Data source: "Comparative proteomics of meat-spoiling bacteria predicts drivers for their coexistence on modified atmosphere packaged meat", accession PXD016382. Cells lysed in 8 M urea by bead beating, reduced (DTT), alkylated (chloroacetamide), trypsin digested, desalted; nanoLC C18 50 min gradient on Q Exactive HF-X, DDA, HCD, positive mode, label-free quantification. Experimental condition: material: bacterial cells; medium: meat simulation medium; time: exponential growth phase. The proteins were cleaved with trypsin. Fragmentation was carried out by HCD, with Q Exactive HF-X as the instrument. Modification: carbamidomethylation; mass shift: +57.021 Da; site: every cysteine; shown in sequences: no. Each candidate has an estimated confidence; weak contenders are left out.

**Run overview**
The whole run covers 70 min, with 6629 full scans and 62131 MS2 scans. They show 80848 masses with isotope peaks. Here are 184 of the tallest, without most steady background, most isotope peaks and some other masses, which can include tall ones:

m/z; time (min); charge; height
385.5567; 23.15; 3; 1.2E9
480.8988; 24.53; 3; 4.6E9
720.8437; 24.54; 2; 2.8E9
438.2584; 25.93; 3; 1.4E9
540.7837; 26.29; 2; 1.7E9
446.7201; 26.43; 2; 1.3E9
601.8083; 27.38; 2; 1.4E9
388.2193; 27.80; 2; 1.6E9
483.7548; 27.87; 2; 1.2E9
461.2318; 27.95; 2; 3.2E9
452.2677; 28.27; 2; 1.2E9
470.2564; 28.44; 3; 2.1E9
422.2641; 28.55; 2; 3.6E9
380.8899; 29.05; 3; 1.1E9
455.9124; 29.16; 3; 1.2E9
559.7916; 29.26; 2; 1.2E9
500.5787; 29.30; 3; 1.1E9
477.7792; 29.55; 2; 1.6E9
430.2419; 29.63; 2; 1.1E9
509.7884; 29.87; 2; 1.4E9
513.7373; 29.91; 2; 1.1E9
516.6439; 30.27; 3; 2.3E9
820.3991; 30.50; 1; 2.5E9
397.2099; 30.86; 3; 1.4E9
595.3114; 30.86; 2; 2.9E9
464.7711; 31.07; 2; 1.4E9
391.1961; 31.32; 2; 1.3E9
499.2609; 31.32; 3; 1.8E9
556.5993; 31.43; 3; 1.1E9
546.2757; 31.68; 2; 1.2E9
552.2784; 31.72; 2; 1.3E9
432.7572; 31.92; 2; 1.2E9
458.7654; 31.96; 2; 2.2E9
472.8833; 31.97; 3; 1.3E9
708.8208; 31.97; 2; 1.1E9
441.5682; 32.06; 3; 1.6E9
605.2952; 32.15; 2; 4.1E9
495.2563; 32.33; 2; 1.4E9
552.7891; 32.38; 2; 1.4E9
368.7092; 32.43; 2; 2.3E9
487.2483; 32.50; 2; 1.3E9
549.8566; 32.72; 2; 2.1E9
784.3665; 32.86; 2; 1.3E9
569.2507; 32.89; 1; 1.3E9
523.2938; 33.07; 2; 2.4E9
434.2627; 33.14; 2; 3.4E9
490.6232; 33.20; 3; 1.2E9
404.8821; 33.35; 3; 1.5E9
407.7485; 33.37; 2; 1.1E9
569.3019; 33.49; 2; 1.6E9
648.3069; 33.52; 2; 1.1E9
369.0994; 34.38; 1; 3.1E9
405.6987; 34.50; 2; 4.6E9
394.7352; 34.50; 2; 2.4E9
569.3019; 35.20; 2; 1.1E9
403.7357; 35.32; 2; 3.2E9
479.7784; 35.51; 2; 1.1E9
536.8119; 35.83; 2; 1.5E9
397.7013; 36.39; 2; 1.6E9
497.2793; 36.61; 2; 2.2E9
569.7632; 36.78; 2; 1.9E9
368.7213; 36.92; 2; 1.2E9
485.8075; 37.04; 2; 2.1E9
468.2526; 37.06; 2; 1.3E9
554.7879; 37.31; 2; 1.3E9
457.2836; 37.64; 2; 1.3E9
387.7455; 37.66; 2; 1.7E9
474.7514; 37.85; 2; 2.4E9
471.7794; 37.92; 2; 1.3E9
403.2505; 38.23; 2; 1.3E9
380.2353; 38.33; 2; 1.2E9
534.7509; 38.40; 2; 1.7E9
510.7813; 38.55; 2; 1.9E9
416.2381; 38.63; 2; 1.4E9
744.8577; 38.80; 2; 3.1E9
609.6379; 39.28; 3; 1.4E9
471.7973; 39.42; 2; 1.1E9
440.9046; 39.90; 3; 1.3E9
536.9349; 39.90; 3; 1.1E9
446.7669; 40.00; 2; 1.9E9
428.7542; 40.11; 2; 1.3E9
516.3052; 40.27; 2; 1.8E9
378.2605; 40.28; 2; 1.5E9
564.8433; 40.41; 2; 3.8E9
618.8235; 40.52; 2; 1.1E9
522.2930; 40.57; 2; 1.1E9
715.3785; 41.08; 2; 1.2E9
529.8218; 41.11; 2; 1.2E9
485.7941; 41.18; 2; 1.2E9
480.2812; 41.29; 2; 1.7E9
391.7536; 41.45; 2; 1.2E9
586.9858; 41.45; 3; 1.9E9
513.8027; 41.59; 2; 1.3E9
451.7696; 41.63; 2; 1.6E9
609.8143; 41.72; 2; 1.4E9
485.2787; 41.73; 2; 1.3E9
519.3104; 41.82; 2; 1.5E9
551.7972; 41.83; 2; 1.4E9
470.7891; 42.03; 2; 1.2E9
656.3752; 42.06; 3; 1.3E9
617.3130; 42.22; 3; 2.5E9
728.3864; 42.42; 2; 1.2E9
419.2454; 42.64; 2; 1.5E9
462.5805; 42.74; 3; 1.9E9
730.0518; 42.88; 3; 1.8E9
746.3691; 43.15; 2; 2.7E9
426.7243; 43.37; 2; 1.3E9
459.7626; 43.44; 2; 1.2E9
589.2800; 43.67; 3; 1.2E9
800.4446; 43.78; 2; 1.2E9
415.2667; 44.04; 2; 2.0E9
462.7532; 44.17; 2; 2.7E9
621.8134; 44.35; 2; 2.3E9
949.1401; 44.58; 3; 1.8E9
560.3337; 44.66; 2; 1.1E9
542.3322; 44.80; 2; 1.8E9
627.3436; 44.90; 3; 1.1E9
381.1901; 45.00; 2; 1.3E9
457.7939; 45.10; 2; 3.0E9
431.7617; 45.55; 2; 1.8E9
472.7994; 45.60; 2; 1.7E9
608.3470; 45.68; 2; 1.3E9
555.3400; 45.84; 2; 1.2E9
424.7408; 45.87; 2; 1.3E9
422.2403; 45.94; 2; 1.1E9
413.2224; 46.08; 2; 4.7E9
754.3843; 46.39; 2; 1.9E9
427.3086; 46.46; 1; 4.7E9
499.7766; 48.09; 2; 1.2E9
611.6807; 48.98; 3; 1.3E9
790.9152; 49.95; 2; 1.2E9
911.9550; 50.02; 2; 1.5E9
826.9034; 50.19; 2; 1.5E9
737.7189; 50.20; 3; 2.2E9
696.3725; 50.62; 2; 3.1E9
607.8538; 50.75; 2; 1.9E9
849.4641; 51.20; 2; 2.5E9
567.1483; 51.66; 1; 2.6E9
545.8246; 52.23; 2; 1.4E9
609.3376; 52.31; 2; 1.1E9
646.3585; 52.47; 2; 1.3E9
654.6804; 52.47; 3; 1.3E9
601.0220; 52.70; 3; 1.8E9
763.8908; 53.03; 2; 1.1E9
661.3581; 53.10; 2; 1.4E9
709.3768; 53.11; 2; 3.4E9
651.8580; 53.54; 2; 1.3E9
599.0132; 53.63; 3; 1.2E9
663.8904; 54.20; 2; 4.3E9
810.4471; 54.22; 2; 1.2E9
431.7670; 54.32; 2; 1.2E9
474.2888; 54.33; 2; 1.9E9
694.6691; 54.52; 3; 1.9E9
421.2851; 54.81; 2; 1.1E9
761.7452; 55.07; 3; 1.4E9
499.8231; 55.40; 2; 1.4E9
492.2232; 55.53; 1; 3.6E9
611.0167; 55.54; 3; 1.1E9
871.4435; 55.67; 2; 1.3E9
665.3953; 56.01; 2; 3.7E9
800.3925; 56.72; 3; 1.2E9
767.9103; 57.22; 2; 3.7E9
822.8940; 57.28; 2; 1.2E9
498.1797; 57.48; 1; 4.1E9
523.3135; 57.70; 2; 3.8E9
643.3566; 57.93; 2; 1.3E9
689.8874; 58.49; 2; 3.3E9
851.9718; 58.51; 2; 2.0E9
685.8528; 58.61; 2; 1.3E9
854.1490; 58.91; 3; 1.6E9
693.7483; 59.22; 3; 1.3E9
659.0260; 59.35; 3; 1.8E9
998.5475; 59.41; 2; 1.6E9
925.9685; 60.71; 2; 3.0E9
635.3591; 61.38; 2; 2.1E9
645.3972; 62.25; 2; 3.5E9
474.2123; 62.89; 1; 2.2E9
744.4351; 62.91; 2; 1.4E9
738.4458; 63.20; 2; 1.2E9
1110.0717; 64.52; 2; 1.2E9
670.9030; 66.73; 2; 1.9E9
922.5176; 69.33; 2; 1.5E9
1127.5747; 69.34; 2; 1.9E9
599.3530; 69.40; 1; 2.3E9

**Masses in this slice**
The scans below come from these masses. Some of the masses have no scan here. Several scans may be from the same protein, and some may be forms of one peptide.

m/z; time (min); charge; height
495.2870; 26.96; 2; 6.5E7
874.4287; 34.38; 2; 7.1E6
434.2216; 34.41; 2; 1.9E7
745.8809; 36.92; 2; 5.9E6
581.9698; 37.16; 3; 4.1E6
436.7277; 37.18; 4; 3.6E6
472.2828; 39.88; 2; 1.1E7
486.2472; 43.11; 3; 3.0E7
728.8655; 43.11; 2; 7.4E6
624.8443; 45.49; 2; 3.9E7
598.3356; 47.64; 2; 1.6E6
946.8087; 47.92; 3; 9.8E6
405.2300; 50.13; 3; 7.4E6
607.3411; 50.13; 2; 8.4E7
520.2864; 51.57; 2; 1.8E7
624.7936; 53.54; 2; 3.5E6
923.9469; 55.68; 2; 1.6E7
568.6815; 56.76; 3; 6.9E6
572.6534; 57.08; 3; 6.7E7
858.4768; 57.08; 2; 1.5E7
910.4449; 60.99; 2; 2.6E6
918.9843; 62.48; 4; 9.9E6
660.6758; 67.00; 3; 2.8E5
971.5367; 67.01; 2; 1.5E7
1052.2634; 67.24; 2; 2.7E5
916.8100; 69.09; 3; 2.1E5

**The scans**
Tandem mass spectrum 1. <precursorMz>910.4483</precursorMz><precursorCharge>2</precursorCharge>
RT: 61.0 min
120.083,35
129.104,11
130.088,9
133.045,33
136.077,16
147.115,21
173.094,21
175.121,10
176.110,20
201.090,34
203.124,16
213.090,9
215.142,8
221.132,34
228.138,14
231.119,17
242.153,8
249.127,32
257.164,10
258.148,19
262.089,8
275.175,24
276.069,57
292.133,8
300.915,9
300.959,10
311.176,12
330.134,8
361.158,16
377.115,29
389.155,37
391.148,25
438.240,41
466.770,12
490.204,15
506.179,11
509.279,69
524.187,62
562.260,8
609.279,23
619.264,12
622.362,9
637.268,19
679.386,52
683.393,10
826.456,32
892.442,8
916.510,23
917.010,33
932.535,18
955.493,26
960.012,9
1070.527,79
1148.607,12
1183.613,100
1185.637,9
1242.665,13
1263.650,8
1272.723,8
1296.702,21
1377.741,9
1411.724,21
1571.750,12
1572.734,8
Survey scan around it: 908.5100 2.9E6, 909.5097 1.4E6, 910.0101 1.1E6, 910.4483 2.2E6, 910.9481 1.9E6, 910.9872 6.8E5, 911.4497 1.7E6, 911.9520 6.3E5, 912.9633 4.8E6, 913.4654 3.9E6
Annotated peaks: y1 147.115, y2 275.175, y3 438.240, y4 509.279, y5 622.362, y6 679.386, y7 826.456, y8 955.493, y9 1070.527, y10 1183.613, y11 1296.702, y12 1411.724, y13 1571.750, b2 249.127, b4 524.187, b5 637.268, y1-H2O 129.104, y1-NH3 130.088, y2-H2O 257.164, y2-NH3 258.148, b2-H2O 231.119, b3-H2O 391.148, b4-H2O 506.179, b5-H2O 619.264, a2 221.132, a5 609.279, GIA internal 242.153, TC internal 262.089, CD internal 276.069, YQ internal 292.133, TCD internal 377.115, CDI internal 389.155, TCDI internal 490.204, immonium F 120.083, immonium C(cam) 133.045, immonium Y 136.077
Best match: FTCDILDEFGIAYQK (secure, 99%)
From: N5-carboxyaminoimidazole ribonucleotide mutase (purE, A0AAW9JYD0)

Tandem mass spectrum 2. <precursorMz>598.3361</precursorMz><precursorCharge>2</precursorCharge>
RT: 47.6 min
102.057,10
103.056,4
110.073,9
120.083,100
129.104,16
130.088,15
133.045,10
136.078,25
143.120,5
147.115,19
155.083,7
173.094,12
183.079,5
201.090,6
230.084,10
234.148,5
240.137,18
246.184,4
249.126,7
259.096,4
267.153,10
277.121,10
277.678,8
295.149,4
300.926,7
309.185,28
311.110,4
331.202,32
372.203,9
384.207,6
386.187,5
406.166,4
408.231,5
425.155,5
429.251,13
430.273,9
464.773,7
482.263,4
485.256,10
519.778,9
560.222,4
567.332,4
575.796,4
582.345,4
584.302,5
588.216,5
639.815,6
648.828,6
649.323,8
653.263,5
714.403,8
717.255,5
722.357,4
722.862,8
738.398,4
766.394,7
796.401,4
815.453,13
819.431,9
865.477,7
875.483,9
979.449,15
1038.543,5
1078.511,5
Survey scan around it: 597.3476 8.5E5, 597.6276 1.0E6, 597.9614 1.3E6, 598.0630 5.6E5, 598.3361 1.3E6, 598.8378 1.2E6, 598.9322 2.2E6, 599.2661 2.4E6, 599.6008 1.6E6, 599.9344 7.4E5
Annotated peaks: y1 147.115, y2 234.148, y3 331.202, y4 430.273, y5 567.332, y6 714.403, y7 815.453, y7²⁺ 408.231, y8²⁺ 464.773, b5 482.263, b7 766.394, b8 865.477, y1-H2O 129.104, y1-NH3 130.088, a3 240.137, TF internal 249.126, FHV internal 384.207, TFH internal 386.187, TFHV internal 485.256, immonium H 110.073, immonium F 120.083
Best match: D[-18.0106]GILTFHVPSK (probable, 85%)
From: YvlB/LiaX N-terminal domain-containing protein (RAK27_08825, A0AAW9JT34)

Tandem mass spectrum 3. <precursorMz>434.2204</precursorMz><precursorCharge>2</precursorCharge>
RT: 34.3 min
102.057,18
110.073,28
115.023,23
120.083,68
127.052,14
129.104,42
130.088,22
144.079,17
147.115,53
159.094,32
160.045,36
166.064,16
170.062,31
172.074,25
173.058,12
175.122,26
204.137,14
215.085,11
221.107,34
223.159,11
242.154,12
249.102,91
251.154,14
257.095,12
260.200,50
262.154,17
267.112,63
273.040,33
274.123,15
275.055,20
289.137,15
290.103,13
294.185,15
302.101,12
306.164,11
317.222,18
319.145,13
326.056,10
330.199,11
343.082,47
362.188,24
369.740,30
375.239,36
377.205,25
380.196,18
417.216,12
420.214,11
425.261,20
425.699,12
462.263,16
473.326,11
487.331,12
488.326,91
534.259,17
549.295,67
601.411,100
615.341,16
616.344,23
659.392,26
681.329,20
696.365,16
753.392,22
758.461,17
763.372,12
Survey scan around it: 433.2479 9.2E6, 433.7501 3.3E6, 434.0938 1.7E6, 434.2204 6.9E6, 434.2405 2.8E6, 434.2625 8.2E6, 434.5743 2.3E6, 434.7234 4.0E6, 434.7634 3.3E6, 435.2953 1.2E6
Annotated peaks: y1 147.115, y2 260.200, y4 462.263, y5 549.295, y6 696.365, y7 753.392, b2 172.074, b3 319.145, y1-H2O 129.104, y1-NH3 130.088, a2 144.079, SSD internal 290.103, immonium F 120.083
Best match: NGFSSDLK (secure, 99%)
From: YvlB/LiaX N-terminal domain-containing protein (RAK27_08825, A0AAW9JT34)
Another precursor seems to contribute: EHILLSR [z=2] - y1 175.122, y2 262.154, b2 267.112, y3 375.239, b3 380.196, y4 488.326, y5 601.411

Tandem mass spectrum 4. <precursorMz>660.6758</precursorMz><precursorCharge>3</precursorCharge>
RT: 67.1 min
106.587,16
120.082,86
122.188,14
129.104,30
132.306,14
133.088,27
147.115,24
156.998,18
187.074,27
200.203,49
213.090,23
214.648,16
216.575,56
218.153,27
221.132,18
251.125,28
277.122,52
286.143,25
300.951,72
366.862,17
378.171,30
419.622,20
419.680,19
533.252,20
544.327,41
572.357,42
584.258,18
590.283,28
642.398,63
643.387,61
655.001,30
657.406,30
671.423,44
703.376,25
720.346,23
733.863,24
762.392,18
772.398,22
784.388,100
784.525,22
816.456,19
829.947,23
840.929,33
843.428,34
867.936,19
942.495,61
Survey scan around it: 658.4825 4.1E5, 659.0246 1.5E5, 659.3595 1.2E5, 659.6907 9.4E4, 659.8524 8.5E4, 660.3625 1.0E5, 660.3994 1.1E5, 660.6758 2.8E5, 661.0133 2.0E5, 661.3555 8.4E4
Annotated peaks: y1 147.115, y2 218.153, y5 590.283, y6 703.376, y7 816.456, y13²⁺ 733.863, y14²⁺ 784.388, y15²⁺ 840.929, b2 187.074, y1-H2O 129.104, prec-NH3³⁺ 655.001
Best match: EGLITAEEALVLLENEAK and a calcium ion in place of two protons (+37.947 Da), position not fixed by the fragments (probable, 90%)
From: YvlB/LiaX N-terminal domain-containing protein (RAK27_08825, A0AAW9JT34)

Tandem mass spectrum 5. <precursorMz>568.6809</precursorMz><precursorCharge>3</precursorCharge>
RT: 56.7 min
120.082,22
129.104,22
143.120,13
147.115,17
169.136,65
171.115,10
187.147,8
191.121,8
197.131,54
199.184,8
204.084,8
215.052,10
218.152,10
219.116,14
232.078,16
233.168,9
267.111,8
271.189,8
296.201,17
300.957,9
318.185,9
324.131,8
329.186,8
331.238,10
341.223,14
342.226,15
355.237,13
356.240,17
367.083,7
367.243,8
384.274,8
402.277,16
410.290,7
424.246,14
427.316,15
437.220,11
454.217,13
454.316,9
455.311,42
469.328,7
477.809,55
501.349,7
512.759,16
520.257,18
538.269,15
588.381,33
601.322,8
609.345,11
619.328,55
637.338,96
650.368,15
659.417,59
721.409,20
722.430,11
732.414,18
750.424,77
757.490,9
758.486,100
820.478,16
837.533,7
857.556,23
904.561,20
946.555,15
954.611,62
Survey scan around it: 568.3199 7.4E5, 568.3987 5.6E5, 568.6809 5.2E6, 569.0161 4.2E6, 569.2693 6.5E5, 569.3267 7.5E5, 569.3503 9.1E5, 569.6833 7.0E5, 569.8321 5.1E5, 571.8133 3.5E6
Annotated peaks: y1 147.115, y2 218.152, y3 331.238, y4 402.277, y5 501.349, y6 588.381, y7 659.417, y8 758.486, y9 857.556, y10 954.611, y10²⁺ 477.809, b2 267.111, b3 324.131, b4 437.220, b4²⁺ 219.116, b5 538.269, b6 637.338, b7 750.424, b8²⁺ 424.246, b9 946.555, y1-H2O 129.104, b5-H2O 520.257, b6-H2O 619.328, b7-H2O 732.414, a6 609.345, a7 722.430, GI-CO internal 143.120, PV-CO internal 169.136, GI internal 171.115, PV internal 197.131, PVV internal 296.201, ASVA internal 329.186, VALA internal 355.237
Best match: EHGITVIPVVASVALAK (secure, 99%)
From: Probable nitronate monooxygenase (fabK, A0AAW9K4D0)

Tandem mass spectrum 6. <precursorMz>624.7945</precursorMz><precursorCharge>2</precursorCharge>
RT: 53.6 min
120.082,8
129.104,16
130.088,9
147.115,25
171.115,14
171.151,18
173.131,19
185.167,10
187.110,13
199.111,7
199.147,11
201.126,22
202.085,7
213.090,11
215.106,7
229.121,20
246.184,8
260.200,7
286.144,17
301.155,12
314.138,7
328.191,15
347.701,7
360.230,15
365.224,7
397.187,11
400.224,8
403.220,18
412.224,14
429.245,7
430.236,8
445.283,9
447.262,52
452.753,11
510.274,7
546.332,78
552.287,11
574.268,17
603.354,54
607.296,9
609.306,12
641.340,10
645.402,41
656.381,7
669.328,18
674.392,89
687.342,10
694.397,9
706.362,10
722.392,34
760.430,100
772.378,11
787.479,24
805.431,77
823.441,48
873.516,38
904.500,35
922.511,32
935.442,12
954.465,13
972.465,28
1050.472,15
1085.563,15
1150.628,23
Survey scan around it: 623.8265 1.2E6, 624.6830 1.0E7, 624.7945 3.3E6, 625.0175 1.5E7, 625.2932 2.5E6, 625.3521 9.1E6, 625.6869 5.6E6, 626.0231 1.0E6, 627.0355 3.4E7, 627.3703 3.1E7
Annotated peaks: y1 147.115, y3 365.224, y5 641.340, y6 772.378, y7 935.442, y8 1050.472, y9²⁺ 574.268, b2 199.111, b3 314.138, y1-H2O 129.104, y1-NH3 130.088, y2-NH3 201.126, a2 171.115, a3 286.144, immonium F 120.082
Best match: TPDYMFEFAK (probable, 90%)
From: N5-carboxyaminoimidazole ribonucleotide mutase (purE, A0AAW9JYD0)

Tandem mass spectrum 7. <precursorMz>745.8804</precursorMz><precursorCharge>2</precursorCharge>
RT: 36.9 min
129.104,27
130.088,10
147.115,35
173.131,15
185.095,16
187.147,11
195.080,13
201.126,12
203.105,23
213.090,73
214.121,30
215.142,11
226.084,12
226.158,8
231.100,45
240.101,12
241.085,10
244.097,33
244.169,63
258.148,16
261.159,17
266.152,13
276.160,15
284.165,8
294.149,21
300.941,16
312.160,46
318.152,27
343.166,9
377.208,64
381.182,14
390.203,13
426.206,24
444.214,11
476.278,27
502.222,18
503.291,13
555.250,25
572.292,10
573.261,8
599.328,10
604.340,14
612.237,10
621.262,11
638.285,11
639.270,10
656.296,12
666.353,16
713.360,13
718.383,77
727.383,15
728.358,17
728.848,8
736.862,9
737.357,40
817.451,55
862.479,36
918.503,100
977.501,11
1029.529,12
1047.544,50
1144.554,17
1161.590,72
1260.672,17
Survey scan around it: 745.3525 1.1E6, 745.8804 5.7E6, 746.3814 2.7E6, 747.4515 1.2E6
Annotated peaks: y1 147.115, y2 276.160, y3 377.208, y4 476.278, y5 604.340, y6 718.383, y7 817.451, y8 918.503, y9 1047.544, y10 1161.590, y11 1260.672, b2 231.100, b4 444.214, b5 573.261, y1-H2O 129.104, y1-NH3 130.088, y2-H2O 258.148, y9-H2O 1029.529, y10-NH3 1144.554, y10-H2O²⁺ 572.292, b2-H2O 213.090, b3-H2O 312.160, b4-H2O 426.206, b5-H2O 555.250, b6-H2O 656.296, a2 203.105, TV-CO internal 173.131, TV internal 201.126, VN internal 214.121, NE-H2O internal 226.084, NE internal 244.097, VNE internal 343.166
Best match: ETVNETVNQVTEK (secure, 99%)
From: YvlB/LiaX N-terminal domain-containing protein (RAK27_08825, A0AAW9JT34)

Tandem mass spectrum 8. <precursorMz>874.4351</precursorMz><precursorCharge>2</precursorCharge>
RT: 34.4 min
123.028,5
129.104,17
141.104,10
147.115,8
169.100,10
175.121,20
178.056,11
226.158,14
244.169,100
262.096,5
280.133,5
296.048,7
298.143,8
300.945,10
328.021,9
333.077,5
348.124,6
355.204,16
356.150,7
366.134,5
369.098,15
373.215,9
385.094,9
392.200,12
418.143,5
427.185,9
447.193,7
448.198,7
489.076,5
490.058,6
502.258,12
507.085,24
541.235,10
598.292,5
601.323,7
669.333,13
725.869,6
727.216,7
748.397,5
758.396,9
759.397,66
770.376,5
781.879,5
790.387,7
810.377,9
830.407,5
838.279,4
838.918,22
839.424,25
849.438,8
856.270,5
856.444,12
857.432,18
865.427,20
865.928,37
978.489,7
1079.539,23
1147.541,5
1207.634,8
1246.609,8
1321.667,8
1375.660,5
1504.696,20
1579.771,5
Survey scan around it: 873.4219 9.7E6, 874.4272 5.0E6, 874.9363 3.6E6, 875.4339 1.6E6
Annotated peaks: y1 147.115, y2 244.169, y3 373.215, y4 502.258, y5 601.323, y6 748.397, y7 849.438, y8 978.489, y9 1079.539, y10 1207.634, y11 1321.667, y12²⁺ 725.869, y13 1579.771, y13²⁺ 790.387, y14²⁺ 838.918, b2 169.100, b3 298.143, b4 427.185, b5 541.235, b6 669.333, b7 770.376, b10 1147.541, b11 1246.609, b12 1375.660, b13 1504.696, y1-H2O 129.104, y2-H2O 226.158, y3-H2O 355.204, y13-NH3²⁺ 781.879, y14-NH3²⁺ 830.407, b3-H2O 280.133, a2 141.104, prec-H2O²⁺ 865.427, prec-NH3²⁺ 865.928, PEE internal 356.150, PEENK internal 598.292, y14²⁺ 13C 839.424
Best match: APEENKTETFVEEPK (secure, 99%)
From: YvlB/LiaX N-terminal domain-containing protein (RAK27_08825, A0AAW9JT34)

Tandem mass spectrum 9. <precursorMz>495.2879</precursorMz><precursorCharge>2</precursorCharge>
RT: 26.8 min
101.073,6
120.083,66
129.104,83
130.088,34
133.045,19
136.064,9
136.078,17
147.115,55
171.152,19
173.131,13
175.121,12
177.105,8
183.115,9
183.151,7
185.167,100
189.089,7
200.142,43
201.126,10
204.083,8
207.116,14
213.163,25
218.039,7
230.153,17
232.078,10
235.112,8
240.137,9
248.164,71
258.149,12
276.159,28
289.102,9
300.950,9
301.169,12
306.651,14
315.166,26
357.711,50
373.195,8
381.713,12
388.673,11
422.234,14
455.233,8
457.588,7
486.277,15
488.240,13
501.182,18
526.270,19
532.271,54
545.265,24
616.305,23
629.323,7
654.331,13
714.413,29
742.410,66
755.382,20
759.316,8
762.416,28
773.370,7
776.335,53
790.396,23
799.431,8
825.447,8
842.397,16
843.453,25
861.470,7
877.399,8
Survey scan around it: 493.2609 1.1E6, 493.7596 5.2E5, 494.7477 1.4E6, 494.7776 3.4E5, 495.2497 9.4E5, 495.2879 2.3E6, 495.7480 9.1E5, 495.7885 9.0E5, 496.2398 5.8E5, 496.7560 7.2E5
Annotated peaks: y1 147.115, y2 248.164, b4 532.271, b5 629.323, b5²⁺ 315.166, b6 742.410, b7 843.453, b7²⁺ 422.234, y1-H2O 129.104, y1-NH3 130.088, y2-H2O 230.153, b5-NH3²⁺ 306.651, b7-H2O 825.447, a6 714.413, prec-H2O²⁺ 486.277, immonium F 120.083
Best match: FNRNPITK (probable, 95%)
From: YvlB/LiaX N-terminal domain-containing protein (RAK27_08825, A0AAW9JT34)

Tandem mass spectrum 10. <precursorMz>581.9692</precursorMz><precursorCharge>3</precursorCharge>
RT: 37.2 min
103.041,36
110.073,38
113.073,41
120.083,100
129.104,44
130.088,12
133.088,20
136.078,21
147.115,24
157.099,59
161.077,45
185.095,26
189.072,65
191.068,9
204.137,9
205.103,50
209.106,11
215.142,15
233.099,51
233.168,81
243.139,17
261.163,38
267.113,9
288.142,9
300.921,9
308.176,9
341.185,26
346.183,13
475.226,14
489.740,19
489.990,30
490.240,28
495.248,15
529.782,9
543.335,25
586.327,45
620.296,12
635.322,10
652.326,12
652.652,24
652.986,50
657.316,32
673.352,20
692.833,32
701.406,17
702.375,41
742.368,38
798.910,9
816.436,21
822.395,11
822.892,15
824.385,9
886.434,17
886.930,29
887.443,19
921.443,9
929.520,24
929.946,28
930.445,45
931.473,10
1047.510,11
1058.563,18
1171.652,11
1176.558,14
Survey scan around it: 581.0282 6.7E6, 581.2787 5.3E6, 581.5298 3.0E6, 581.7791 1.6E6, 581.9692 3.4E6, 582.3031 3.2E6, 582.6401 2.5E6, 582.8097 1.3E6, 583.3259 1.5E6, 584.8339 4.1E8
Annotated peaks: y1 147.115, y5 673.352, y8 1047.510, y9 1176.558, y10²⁺ 657.316, y11²⁺ 692.833, y12²⁺ 742.368, y12³⁺ 495.248, y13²⁺ 798.910, b2 261.163, y1-H2O 129.104, y1-NH3 130.088, a2 233.168, VAH internal 308.176, immonium H 110.073, immonium F 120.083
Best match: FLVAHECTIHQNFK (secure, 99%)
From: Probable nitronate monooxygenase (fabK, A0AAW9K4D0)

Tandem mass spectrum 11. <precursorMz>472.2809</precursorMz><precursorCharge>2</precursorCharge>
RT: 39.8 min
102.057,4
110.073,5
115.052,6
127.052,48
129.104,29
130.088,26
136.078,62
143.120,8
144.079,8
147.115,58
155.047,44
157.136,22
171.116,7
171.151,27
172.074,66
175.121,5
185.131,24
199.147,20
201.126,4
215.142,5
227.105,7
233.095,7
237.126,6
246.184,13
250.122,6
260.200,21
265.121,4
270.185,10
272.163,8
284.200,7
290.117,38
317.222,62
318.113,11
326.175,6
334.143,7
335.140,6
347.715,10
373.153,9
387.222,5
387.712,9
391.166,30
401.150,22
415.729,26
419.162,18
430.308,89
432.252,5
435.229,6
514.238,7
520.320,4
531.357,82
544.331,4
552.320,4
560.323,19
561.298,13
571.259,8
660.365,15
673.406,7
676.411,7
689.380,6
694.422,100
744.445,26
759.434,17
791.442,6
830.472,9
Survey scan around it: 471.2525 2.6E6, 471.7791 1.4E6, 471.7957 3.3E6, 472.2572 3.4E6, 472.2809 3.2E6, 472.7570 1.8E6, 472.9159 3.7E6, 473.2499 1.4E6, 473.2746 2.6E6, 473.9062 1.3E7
Annotated peaks: y1 147.115, y2 260.200, y4 432.252, y5 561.298, y6 660.365, y7 759.434, y8 830.472, b2 185.131, b3 284.200, y1-H2O 129.104, y1-NH3 130.088, a2 157.136, immonium E 102.057
Best match: LAVVEGDIK (probable, 90%)
From: Probable nitronate monooxygenase (fabK, A0AAW9K4D0)
Another precursor seems to contribute: VVAIGISQR [z=2] - y1 175.121, b2 199.147, b3 270.185, y5 560.323, y6 673.406, y7 744.445

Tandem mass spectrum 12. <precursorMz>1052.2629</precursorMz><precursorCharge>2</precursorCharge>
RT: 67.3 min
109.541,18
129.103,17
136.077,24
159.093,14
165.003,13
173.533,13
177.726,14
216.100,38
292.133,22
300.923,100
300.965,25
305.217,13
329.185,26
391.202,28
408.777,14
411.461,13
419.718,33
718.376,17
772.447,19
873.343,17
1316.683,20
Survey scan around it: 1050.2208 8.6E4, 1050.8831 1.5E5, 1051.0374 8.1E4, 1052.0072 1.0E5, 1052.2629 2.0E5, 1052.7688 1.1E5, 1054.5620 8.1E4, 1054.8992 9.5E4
Annotated peaks: none
Best match: none found

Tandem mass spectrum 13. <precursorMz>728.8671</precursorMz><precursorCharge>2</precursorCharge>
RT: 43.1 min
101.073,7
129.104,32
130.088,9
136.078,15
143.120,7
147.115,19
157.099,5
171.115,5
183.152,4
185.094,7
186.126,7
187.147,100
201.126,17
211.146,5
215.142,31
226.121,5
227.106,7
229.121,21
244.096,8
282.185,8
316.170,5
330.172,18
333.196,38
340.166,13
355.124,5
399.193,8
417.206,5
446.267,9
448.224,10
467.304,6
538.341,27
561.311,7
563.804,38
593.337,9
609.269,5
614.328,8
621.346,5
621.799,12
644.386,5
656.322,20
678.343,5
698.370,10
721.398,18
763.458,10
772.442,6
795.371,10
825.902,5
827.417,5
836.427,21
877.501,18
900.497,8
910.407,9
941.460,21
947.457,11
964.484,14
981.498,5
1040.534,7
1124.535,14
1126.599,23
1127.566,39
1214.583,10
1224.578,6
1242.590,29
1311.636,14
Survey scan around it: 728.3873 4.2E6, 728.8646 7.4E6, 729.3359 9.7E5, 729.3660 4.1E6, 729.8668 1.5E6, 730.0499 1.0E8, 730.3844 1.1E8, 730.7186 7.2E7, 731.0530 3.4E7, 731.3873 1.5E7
Annotated peaks: y1 147.115, y2 333.196, y3 448.224, y4 561.311, y5 698.370, y6 827.417, y7 941.460, y8 1040.534, y9 1127.566, y10 1242.590, y10²⁺ 621.799, y11²⁺ 678.343, b2 215.142, b3 330.172, b4 417.206, b10 1124.535, y1-H2O 129.104, y1-NH3 130.088, y2-NH3 316.170, y10-H2O 1224.578, b4-H2O 399.193, a2 187.147, LD-CO internal 201.126, LD internal 229.121, NE internal 244.096
Best match: TLDSVNEHLDWK (secure, 99%)
From: YvlB/LiaX N-terminal domain-containing protein (RAK27_08825, A0AAW9JT34)

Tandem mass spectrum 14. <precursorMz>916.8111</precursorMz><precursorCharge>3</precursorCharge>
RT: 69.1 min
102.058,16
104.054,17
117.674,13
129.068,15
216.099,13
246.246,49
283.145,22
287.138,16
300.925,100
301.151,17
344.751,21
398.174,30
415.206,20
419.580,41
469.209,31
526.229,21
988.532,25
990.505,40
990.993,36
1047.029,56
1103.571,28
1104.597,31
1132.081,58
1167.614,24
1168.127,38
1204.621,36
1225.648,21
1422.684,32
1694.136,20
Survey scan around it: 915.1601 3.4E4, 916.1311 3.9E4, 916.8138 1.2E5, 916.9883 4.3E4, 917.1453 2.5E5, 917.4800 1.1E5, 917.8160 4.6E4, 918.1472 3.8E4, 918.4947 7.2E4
Annotated peaks: y9 988.532, y10 1103.571, y11 1204.621, y13 1422.684, y18²⁺ 990.505, y19²⁺ 1047.029, y21²⁺ 1132.081, y22²⁺ 1167.614, b2 129.068, b4 301.151, b4-H2O 283.145, b5-NH3 398.174, b6-NH3 469.209, b7-NH3 526.229, TN internal 216.099, ATN internal 287.138, immonium M 104.054
Best match: AGATNAGLLALEMLSMTDGEIADKLDK (probable, 90%)
From: N5-carboxyaminoimidazole ribonucleotide mutase (purE, A0AAW9JYD0)

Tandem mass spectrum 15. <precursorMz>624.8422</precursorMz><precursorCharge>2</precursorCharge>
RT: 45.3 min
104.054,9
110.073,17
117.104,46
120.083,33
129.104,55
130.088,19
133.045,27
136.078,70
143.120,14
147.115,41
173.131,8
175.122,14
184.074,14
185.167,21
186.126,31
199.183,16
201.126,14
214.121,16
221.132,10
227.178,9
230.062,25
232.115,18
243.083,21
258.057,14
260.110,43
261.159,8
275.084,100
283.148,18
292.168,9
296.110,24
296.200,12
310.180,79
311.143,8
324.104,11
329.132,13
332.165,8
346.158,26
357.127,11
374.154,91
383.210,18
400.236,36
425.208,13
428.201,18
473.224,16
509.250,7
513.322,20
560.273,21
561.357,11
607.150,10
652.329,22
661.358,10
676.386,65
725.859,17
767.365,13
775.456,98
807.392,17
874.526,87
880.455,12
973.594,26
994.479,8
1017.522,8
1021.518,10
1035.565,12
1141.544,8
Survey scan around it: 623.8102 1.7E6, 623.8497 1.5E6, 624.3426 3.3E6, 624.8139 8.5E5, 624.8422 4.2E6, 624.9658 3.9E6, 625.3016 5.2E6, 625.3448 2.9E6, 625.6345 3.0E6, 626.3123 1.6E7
Annotated peaks: y1 175.122, y3 400.236, y4 513.322, y5 676.386, y6 775.456, y7 874.526, y8 973.594, b2 275.084, b3 374.154, b4 473.224, y3-NH3 383.210, b2-NH3 258.057, b3-NH3 357.127, a1 133.045, a3 346.158, NV-CO internal 186.126, NV internal 214.121, immonium Y 136.078
Best match: CNVVVYLPQR as its M+1 isotope (secure, 99%)
From: YvlB/LiaX N-terminal domain-containing protein (RAK27_08825, A0AAW9JT34)

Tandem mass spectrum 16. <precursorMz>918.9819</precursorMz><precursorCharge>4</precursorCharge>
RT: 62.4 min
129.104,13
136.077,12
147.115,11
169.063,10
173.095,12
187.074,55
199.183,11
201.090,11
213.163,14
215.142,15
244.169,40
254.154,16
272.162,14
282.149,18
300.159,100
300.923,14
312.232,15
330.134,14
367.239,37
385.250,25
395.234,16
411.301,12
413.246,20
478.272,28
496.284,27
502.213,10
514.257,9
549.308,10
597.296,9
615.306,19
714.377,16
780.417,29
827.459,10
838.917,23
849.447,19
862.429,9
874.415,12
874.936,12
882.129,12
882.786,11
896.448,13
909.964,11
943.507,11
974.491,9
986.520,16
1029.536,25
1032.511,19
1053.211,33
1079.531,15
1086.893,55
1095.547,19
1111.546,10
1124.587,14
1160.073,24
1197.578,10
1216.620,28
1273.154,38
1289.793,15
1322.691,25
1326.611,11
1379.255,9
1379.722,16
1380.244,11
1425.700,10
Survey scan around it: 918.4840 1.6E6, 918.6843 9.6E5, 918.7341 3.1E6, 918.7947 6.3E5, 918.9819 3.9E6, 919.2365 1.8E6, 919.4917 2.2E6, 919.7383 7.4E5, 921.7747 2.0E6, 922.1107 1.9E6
Annotated peaks: y1 147.115, y2 244.169, y7 849.447, y9 1079.531, y14²⁺ 838.917, y19²⁺ 1095.547, y20²⁺ 1160.073, y21²⁺ 1216.620, y22²⁺ 1273.154, y23²⁺ 1322.691, y23³⁺ 882.129, y25³⁺ 943.507, y26³⁺ 986.520, y27³⁺ 1029.536, y28³⁺ 1053.211, y29³⁺ 1086.893, y30³⁺ 1124.587, b2 187.074, b3 300.159, b4 413.246, b7 714.377, y1-H2O 129.104, b2-H2O 169.063, b3-H2O 282.149, b4-H2O 395.234, b5-H2O 496.284, b9-H2O 896.448, a3 272.162, a4 385.250, TA internal 173.095, AE internal 201.090, LV internal 213.163, IT internal 215.142, AEE internal 330.134
Best match: EGLITAEEALVLLENEAKAPEENKTETFVEEPK as its M+2 isotope (secure, 99%)
From: YvlB/LiaX N-terminal domain-containing protein (RAK27_08825, A0AAW9JT34)

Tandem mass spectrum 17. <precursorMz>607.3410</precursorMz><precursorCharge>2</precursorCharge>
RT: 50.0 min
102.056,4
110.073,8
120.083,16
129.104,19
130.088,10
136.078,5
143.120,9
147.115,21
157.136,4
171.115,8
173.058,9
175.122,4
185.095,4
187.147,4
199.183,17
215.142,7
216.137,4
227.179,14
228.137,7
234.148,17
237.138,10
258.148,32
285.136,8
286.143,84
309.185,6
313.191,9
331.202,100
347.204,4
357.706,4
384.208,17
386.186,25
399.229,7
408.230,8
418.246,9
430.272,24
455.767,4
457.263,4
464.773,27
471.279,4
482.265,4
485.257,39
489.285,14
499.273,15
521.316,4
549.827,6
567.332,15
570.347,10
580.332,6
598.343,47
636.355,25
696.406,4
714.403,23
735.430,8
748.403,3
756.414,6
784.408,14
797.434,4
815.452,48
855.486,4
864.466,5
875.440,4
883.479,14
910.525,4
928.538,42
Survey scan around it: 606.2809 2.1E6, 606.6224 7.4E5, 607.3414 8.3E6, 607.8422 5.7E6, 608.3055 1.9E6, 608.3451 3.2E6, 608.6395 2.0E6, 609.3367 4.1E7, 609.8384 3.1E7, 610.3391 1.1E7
Compared with scan 2, this peptide measures about 18.01 Da heavier. Recurring here: scan 2's y2, y3, y4, y5, y6, y7, y7²⁺ and y8²⁺. Shifted by that mass: that scan's b7 to 784.408, b8 to 883.479.
Annotated peaks: y1 147.115, y2 234.148, y3 331.202, y4 430.272, y5 567.332, y6 714.403, y6²⁺ 357.706, y7 815.452, y7²⁺ 408.230, y8 928.538, y8²⁺ 464.773, y9²⁺ 521.316, y10²⁺ 549.827, b2 173.058, b3 286.143, b4 399.229, b7 784.408, b8 883.479, y1-H2O 129.104, y1-NH3 130.088, y2-H2O 216.137, y3-H2O 313.191, y7-H2O 797.434, y8-H2O 910.525, y8-H2O²⁺ 455.767, b5-H2O 482.265, a3 258.148, a7 756.414, a8 855.486, GI-CO internal 143.120, GI internal 171.115, PS internal 185.095, LT-CO internal 187.147, IL-CO internal 199.183, LT internal 215.142, IL internal 227.179, HV internal 237.138, FH internal 285.136, FHV internal 384.208, TFH internal 386.186, TFHV internal 485.257, LTFH internal 499.273, immonium H 110.073, immonium F 120.083
Best match: DGILTFHVPSK (secure, 99%)
From: YvlB/LiaX N-terminal domain-containing protein (RAK27_08825, A0AAW9JT34)
Another precursor seems to contribute: INVNTECQEVFAAATR [z=3] - y1 175.122, b2 228.137, y4 418.246, y5 489.285, y6 636.355, y7 735.430, y8 864.466

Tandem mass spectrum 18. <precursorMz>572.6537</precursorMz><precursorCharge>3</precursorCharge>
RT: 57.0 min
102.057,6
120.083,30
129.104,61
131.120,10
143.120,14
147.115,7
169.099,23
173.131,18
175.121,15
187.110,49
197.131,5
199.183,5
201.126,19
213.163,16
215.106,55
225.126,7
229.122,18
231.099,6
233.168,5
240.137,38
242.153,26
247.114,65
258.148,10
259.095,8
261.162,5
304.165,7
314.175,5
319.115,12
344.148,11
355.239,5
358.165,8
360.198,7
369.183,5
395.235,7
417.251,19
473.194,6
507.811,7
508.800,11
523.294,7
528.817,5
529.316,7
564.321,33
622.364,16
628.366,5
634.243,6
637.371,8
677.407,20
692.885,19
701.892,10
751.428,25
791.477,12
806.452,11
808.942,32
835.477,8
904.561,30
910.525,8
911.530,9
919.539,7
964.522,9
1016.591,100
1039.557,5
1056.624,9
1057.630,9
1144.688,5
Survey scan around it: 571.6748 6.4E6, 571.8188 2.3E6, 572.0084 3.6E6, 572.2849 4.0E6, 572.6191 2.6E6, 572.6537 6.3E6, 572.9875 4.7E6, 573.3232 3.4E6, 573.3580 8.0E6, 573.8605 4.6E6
Annotated peaks: y1 175.121, y2 304.165, y3 417.251, y4 564.321, y5 677.407, y6 806.452, y7 919.539, y8 1016.591, y8²⁺ 508.800, y9 1144.688, y10²⁺ 637.371, y11²⁺ 701.892, y12²⁺ 751.428, y13²⁺ 808.942, b2 215.106, b3 314.175, y10-H2O²⁺ 628.366, y11-H2O²⁺ 692.885, a2 187.110, VE-CO internal 201.126, VE internal 229.122, EE-CO internal 231.099, LF-CO internal 233.168, EK-H2O internal 240.137, EK internal 258.148, EE internal 259.095, LF internal 261.162, DVE internal 344.148, VEE internal 358.165, DVEE internal 473.194, immonium E 102.057, immonium F 120.083
Best match: VDVEEKPLELFLER (secure, 99%)
From: YvlB/LiaX N-terminal domain-containing protein (RAK27_08825, A0AAW9JT34)

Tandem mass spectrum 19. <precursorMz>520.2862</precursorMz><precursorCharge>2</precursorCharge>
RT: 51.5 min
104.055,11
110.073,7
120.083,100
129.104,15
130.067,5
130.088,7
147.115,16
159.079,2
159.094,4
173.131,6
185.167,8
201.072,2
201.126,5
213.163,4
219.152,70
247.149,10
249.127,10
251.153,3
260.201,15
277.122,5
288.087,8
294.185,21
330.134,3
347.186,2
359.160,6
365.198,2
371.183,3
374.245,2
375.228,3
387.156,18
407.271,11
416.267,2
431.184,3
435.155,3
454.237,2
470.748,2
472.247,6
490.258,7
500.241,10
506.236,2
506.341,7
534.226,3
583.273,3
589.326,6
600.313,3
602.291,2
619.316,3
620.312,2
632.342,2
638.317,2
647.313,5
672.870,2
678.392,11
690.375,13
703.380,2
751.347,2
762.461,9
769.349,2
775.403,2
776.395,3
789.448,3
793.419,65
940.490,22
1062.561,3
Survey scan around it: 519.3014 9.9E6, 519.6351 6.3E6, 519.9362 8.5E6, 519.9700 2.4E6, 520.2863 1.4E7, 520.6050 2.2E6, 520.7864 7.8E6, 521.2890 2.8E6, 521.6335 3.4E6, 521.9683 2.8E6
Annotated peaks: y1 147.115, y2 294.185, y3 407.271, y4 506.341, y6 678.392, y7 793.419, y8 940.490, y8²⁺ 470.748, b2 247.149, b5 534.226, y1-H2O 129.104, y1-NH3 130.088, y7-H2O 775.403, y7-NH3 776.395, a2 219.152, a5 506.236, VI-CO internal 185.167, VI internal 213.163, N[+0.9840]GD internal 288.087, N[+0.9840]GDV internal 387.156, FN[+0.9840]GD internal 435.155, immonium F 120.083
Best match: VFN[+0.9840]GDVIFK (secure, 99%)
From: YvlB/LiaX N-terminal domain-containing protein (RAK27_08825, A0AAW9JT34)

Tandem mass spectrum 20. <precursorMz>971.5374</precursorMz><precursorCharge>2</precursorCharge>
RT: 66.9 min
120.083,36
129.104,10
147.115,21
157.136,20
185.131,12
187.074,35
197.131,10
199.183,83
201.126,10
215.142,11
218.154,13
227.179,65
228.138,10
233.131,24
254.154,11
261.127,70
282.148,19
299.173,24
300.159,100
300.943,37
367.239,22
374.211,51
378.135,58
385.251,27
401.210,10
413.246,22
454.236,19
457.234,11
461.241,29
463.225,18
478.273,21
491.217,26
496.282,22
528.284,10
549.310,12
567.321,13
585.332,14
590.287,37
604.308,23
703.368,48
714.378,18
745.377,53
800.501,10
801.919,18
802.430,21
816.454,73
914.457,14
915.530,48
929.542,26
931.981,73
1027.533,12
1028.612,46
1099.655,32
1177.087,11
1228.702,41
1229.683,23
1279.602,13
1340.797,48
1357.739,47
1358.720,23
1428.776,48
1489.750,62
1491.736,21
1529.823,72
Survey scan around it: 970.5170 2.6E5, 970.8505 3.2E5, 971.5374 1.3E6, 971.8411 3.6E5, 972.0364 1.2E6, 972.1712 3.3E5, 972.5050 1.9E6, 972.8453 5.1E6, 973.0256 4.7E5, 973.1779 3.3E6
Against scan 4, the neutral mass is about 37.95 Da lighter. Shared peaks include scan 4's b2, y1, y2, y5, y6 and y7.
Annotated peaks: y1 147.115, y2 218.154, y4 461.241, y5 590.287, y6 703.368, y7 816.454, y8 915.530, y9 1028.612, y10 1099.655, y11 1228.702, y12 1357.739, y13 1428.776, y14 1529.823, b2 187.074, b3 300.159, b4 413.246, b6 585.332, b7 714.378, b9 914.457, b10 1027.533, y1-H2O 129.104, y2-NH3 201.126, b3-H2O 282.148, b5-H2O 496.282, b6-H2O 567.321, a4 385.251, AL-CO internal 157.136, AL internal 185.131, IT-H2O internal 197.131, LI-CO internal 199.183, IT internal 215.142, LI internal 227.179
Best match: EGLITAEEALVLLENEAK (secure, 99%)
From: YvlB/LiaX N-terminal domain-containing protein (RAK27_08825, A0AAW9JT34)

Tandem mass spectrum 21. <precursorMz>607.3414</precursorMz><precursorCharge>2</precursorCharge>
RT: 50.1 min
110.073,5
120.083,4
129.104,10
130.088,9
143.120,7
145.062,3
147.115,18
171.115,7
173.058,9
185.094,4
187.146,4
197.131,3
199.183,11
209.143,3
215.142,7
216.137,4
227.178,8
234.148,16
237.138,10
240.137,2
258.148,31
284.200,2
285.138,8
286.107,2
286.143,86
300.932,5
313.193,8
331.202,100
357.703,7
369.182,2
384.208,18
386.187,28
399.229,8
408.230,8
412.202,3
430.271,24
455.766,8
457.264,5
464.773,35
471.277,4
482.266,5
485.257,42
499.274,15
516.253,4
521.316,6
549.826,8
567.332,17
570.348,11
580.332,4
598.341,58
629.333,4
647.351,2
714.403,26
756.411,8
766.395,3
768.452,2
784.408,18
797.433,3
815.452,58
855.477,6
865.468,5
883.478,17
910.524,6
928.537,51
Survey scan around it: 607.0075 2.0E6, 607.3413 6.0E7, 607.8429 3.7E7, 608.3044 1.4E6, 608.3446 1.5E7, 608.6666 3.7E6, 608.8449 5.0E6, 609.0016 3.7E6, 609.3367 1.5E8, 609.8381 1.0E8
The same precursor as scan 17 and at about the same time. The peaks in common include scan 17's y6, y6²⁺, y7, y7²⁺, y8, y8²⁺, y9²⁺ and y10²⁺.
Annotated peaks: y1 147.115, y2 234.148, y3 331.202, y4 430.271, y5 567.332, y6 714.403, y6²⁺ 357.703, y7 815.452, y7²⁺ 408.230, y8 928.537, y8²⁺ 464.773, y9²⁺ 521.316, y10²⁺ 549.826, b2 173.058, b3 286.143, b4 399.229, b6 647.351, b7 784.408, b8 883.478, y1-H2O 129.104, y1-NH3 130.088, y2-H2O 216.137, y3-H2O 313.193, y7-H2O 797.433, y8-H2O 910.524, y8-H2O²⁺ 455.766, b5-H2O 482.266, b6-H2O 629.333, b7-H2O 766.395, b8-H2O 865.468, a2 145.062, a3 258.148, a7 756.411, a8 855.477, GI-CO internal 143.120, GI internal 171.115, PS internal 185.094, LT-CO internal 187.146, VP internal 197.131, IL-CO internal 199.183, HV-CO internal 209.143, LT internal 215.142, IL internal 227.178, HV internal 237.138, GIL internal 284.200, FH internal 285.138, FHV internal 384.208, TFH internal 386.187, TFHV internal 485.257, LTFH internal 499.274, immonium H 110.073, immonium F 120.083
Best match: DGILTFHVPSK (secure, 99%)
From: YvlB/LiaX N-terminal domain-containing protein (RAK27_08825, A0AAW9JT34)

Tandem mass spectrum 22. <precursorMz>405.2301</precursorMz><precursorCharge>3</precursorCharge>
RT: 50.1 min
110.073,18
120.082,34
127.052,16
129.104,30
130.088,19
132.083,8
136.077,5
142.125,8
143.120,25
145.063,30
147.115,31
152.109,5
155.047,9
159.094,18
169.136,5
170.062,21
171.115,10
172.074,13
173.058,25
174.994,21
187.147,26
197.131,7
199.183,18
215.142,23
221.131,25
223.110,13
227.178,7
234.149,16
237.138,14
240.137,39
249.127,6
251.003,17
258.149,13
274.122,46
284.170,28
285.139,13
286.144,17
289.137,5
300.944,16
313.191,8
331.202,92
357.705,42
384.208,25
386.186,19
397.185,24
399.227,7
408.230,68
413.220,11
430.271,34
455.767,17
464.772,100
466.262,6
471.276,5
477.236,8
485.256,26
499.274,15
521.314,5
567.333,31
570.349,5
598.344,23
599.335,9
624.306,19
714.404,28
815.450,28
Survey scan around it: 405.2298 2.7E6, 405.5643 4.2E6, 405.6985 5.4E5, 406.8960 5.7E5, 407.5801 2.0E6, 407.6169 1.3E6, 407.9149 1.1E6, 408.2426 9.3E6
Same neutral mass as scan 21, in a different charge state and at about the same time. Recurring here: that scan's y4, y5, y6, y6²⁺, y7, y7²⁺, y8²⁺ and y9²⁺.
Annotated peaks: y1 147.115, y2 234.149, y3 331.202, y4 430.271, y5 567.333, y5²⁺ 284.170, y6 714.404, y6²⁺ 357.705, y7 815.450, y7²⁺ 408.230, y8²⁺ 464.772, y9²⁺ 521.314, b2 173.058, b3 286.144, b4 399.227, y1-H2O 129.104, y1-NH3 130.088, y3-H2O 313.191, y8-H2O²⁺ 455.767, b2-H2O 155.047, a2 145.063, a3 258.149, GI-CO internal 143.120, VP-CO internal 169.136, GI internal 171.115, LT-CO internal 187.147, VP internal 197.131, IL-CO internal 199.183, LT internal 215.142, TF-CO internal 221.131, IL internal 227.178, HV internal 237.138, TF internal 249.127, FH internal 285.139, FHV internal 384.208, TFH internal 386.186, TFHV internal 485.256, LTFH internal 499.274, immonium H 110.073, immonium F 120.082
Best match: DGILTFHVPSK (secure, 99%)
From: YvlB/LiaX N-terminal domain-containing protein (RAK27_08825, A0AAW9JT34)

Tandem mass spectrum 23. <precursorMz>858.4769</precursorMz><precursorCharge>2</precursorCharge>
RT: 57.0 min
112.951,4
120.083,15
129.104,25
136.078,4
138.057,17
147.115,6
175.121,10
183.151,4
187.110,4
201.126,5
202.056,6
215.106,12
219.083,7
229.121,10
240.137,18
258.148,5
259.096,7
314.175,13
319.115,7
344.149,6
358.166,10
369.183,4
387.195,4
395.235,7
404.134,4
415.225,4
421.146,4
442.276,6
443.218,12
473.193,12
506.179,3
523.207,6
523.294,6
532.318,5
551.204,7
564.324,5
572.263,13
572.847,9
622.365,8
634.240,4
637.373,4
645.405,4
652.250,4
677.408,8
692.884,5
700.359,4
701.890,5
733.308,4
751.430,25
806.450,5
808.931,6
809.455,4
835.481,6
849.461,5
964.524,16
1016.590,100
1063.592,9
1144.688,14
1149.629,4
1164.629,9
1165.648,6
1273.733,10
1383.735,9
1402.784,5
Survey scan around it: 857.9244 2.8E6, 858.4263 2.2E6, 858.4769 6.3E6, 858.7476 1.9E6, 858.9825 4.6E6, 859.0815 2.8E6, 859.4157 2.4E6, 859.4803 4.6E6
The same neutral mass as scan 18, in a different charge state and at about the same time. Shared peaks include scan 18's y4, y5, y6, y8, y9, y10²⁺, y11²⁺ and y12²⁺.
Annotated peaks: y1 175.121, y4 564.324, y5 677.408, y6 806.450, y8 1016.590, y9 1144.688, y9²⁺ 572.847, y10 1273.733, y10²⁺ 637.373, y11 1402.784, y11²⁺ 701.890, y12²⁺ 751.430, b2 215.106, b3 314.175, b4 443.218, b5 572.263, b6 700.359, y11-H2O²⁺ 692.884, a2 187.110, a4 415.225, VE-CO internal 201.126, VE internal 229.121, EK-H2O internal 240.137, EK internal 258.148, EE internal 259.096, DVE internal 344.149, VEE internal 358.166, EEK-H2O internal 369.183, EEK internal 387.195, DVEE internal 473.193, immonium F 120.083
Best match: VDVEEKPLELFLER (secure, 99%)
From: YvlB/LiaX N-terminal domain-containing protein (RAK27_08825, A0AAW9JT34)

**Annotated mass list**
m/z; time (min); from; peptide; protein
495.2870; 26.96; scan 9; FNRNPITK; YvlB/LiaX N-terminal domain-containing protein (A0AAW9JT34)
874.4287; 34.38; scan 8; APEENKTETFVEEPK; YvlB/LiaX N-terminal domain-containing protein (A0AAW9JT34)
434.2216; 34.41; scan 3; NGFSSDLK; YvlB/LiaX N-terminal domain-containing protein (A0AAW9JT34)
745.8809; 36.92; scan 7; ETVNETVNQVTEK; YvlB/LiaX N-terminal domain-containing protein (A0AAW9JT34)
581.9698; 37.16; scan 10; FLVAHECTIHQNFK; fabK
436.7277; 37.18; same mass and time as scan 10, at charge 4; FLVAHECTIHQNFK; fabK
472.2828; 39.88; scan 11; LAVVEGDIK; fabK
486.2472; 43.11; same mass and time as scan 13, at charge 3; TLDSVNEHLDWK; YvlB/LiaX N-terminal domain-containing protein (A0AAW9JT34)
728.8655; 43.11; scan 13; TLDSVNEHLDWK; YvlB/LiaX N-terminal domain-containing protein (A0AAW9JT34)
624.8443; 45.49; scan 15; CNVVVYLPQR as its M+1 isotope; YvlB/LiaX N-terminal domain-containing protein (A0AAW9JT34)
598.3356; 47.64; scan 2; D[-18.0106]GILTFHVPSK; YvlB/LiaX N-terminal domain-containing protein (A0AAW9JT34)
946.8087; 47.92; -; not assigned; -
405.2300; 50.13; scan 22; DGILTFHVPSK; YvlB/LiaX N-terminal domain-containing protein (A0AAW9JT34)
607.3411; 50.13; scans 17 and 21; DGILTFHVPSK; YvlB/LiaX N-terminal domain-containing protein (A0AAW9JT34)
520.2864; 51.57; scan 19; VFN[+0.9840]GDVIFK; YvlB/LiaX N-terminal domain-containing protein (A0AAW9JT34)
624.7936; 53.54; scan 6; TPDYMFEFAK; purE
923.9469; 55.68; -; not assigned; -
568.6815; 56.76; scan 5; EHGITVIPVVASVALAK; fabK
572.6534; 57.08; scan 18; VDVEEKPLELFLER; YvlB/LiaX N-terminal domain-containing protein (A0AAW9JT34)
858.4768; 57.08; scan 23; VDVEEKPLELFLER; YvlB/LiaX N-terminal domain-containing protein (A0AAW9JT34)
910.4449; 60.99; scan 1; FTCDILDEFGIAYQK; purE
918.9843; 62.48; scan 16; EGLITAEEALVLLENEAKAPEENKTETFVEEPK as its M+2 isotope; YvlB/LiaX N-terminal domain-containing protein (A0AAW9JT34)
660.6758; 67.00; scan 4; EGLITAEEALVLLENEAK with a calcium ion in place of two protons (+37.947 Da); the site is not settled; YvlB/LiaX N-terminal domain-containing protein (A0AAW9JT34)
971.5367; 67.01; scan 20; EGLITAEEALVLLENEAK; YvlB/LiaX N-terminal domain-containing protein (A0AAW9JT34)
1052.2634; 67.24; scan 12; not assigned; -
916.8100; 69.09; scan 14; AGATNAGLLALEMLSMTDGEIADKLDK; purE

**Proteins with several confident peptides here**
- Scans 1, 6 and 14: 3 peptides of N5-carboxyaminoimidazole ribonucleotide mutase (purE, A0AAW9JYD0). These scans cover residues 20-34, 42-51 and 119-145 of its 162 residues.
- Scans 2, 3, 4, 7, 8, 9, 13, 15, 16, 17, 18, 19, 20, 21, 22 and 23: 11 peptides of YvlB/LiaX N-terminal domain-containing protein (RAK27_08825, A0AAW9JT34). These scans cover residues 13-45, 52-64, 79-90, 122-138, 149-162, 169-179, 183-192 and 198-205 of its 205 residues.
- Scans 5, 10 and 11: 3 peptides of Probable nitronate monooxygenase (fabK, A0AAW9K4D0). These scans cover residues 108-124, 194-207 and 268-276 of its 317 residues.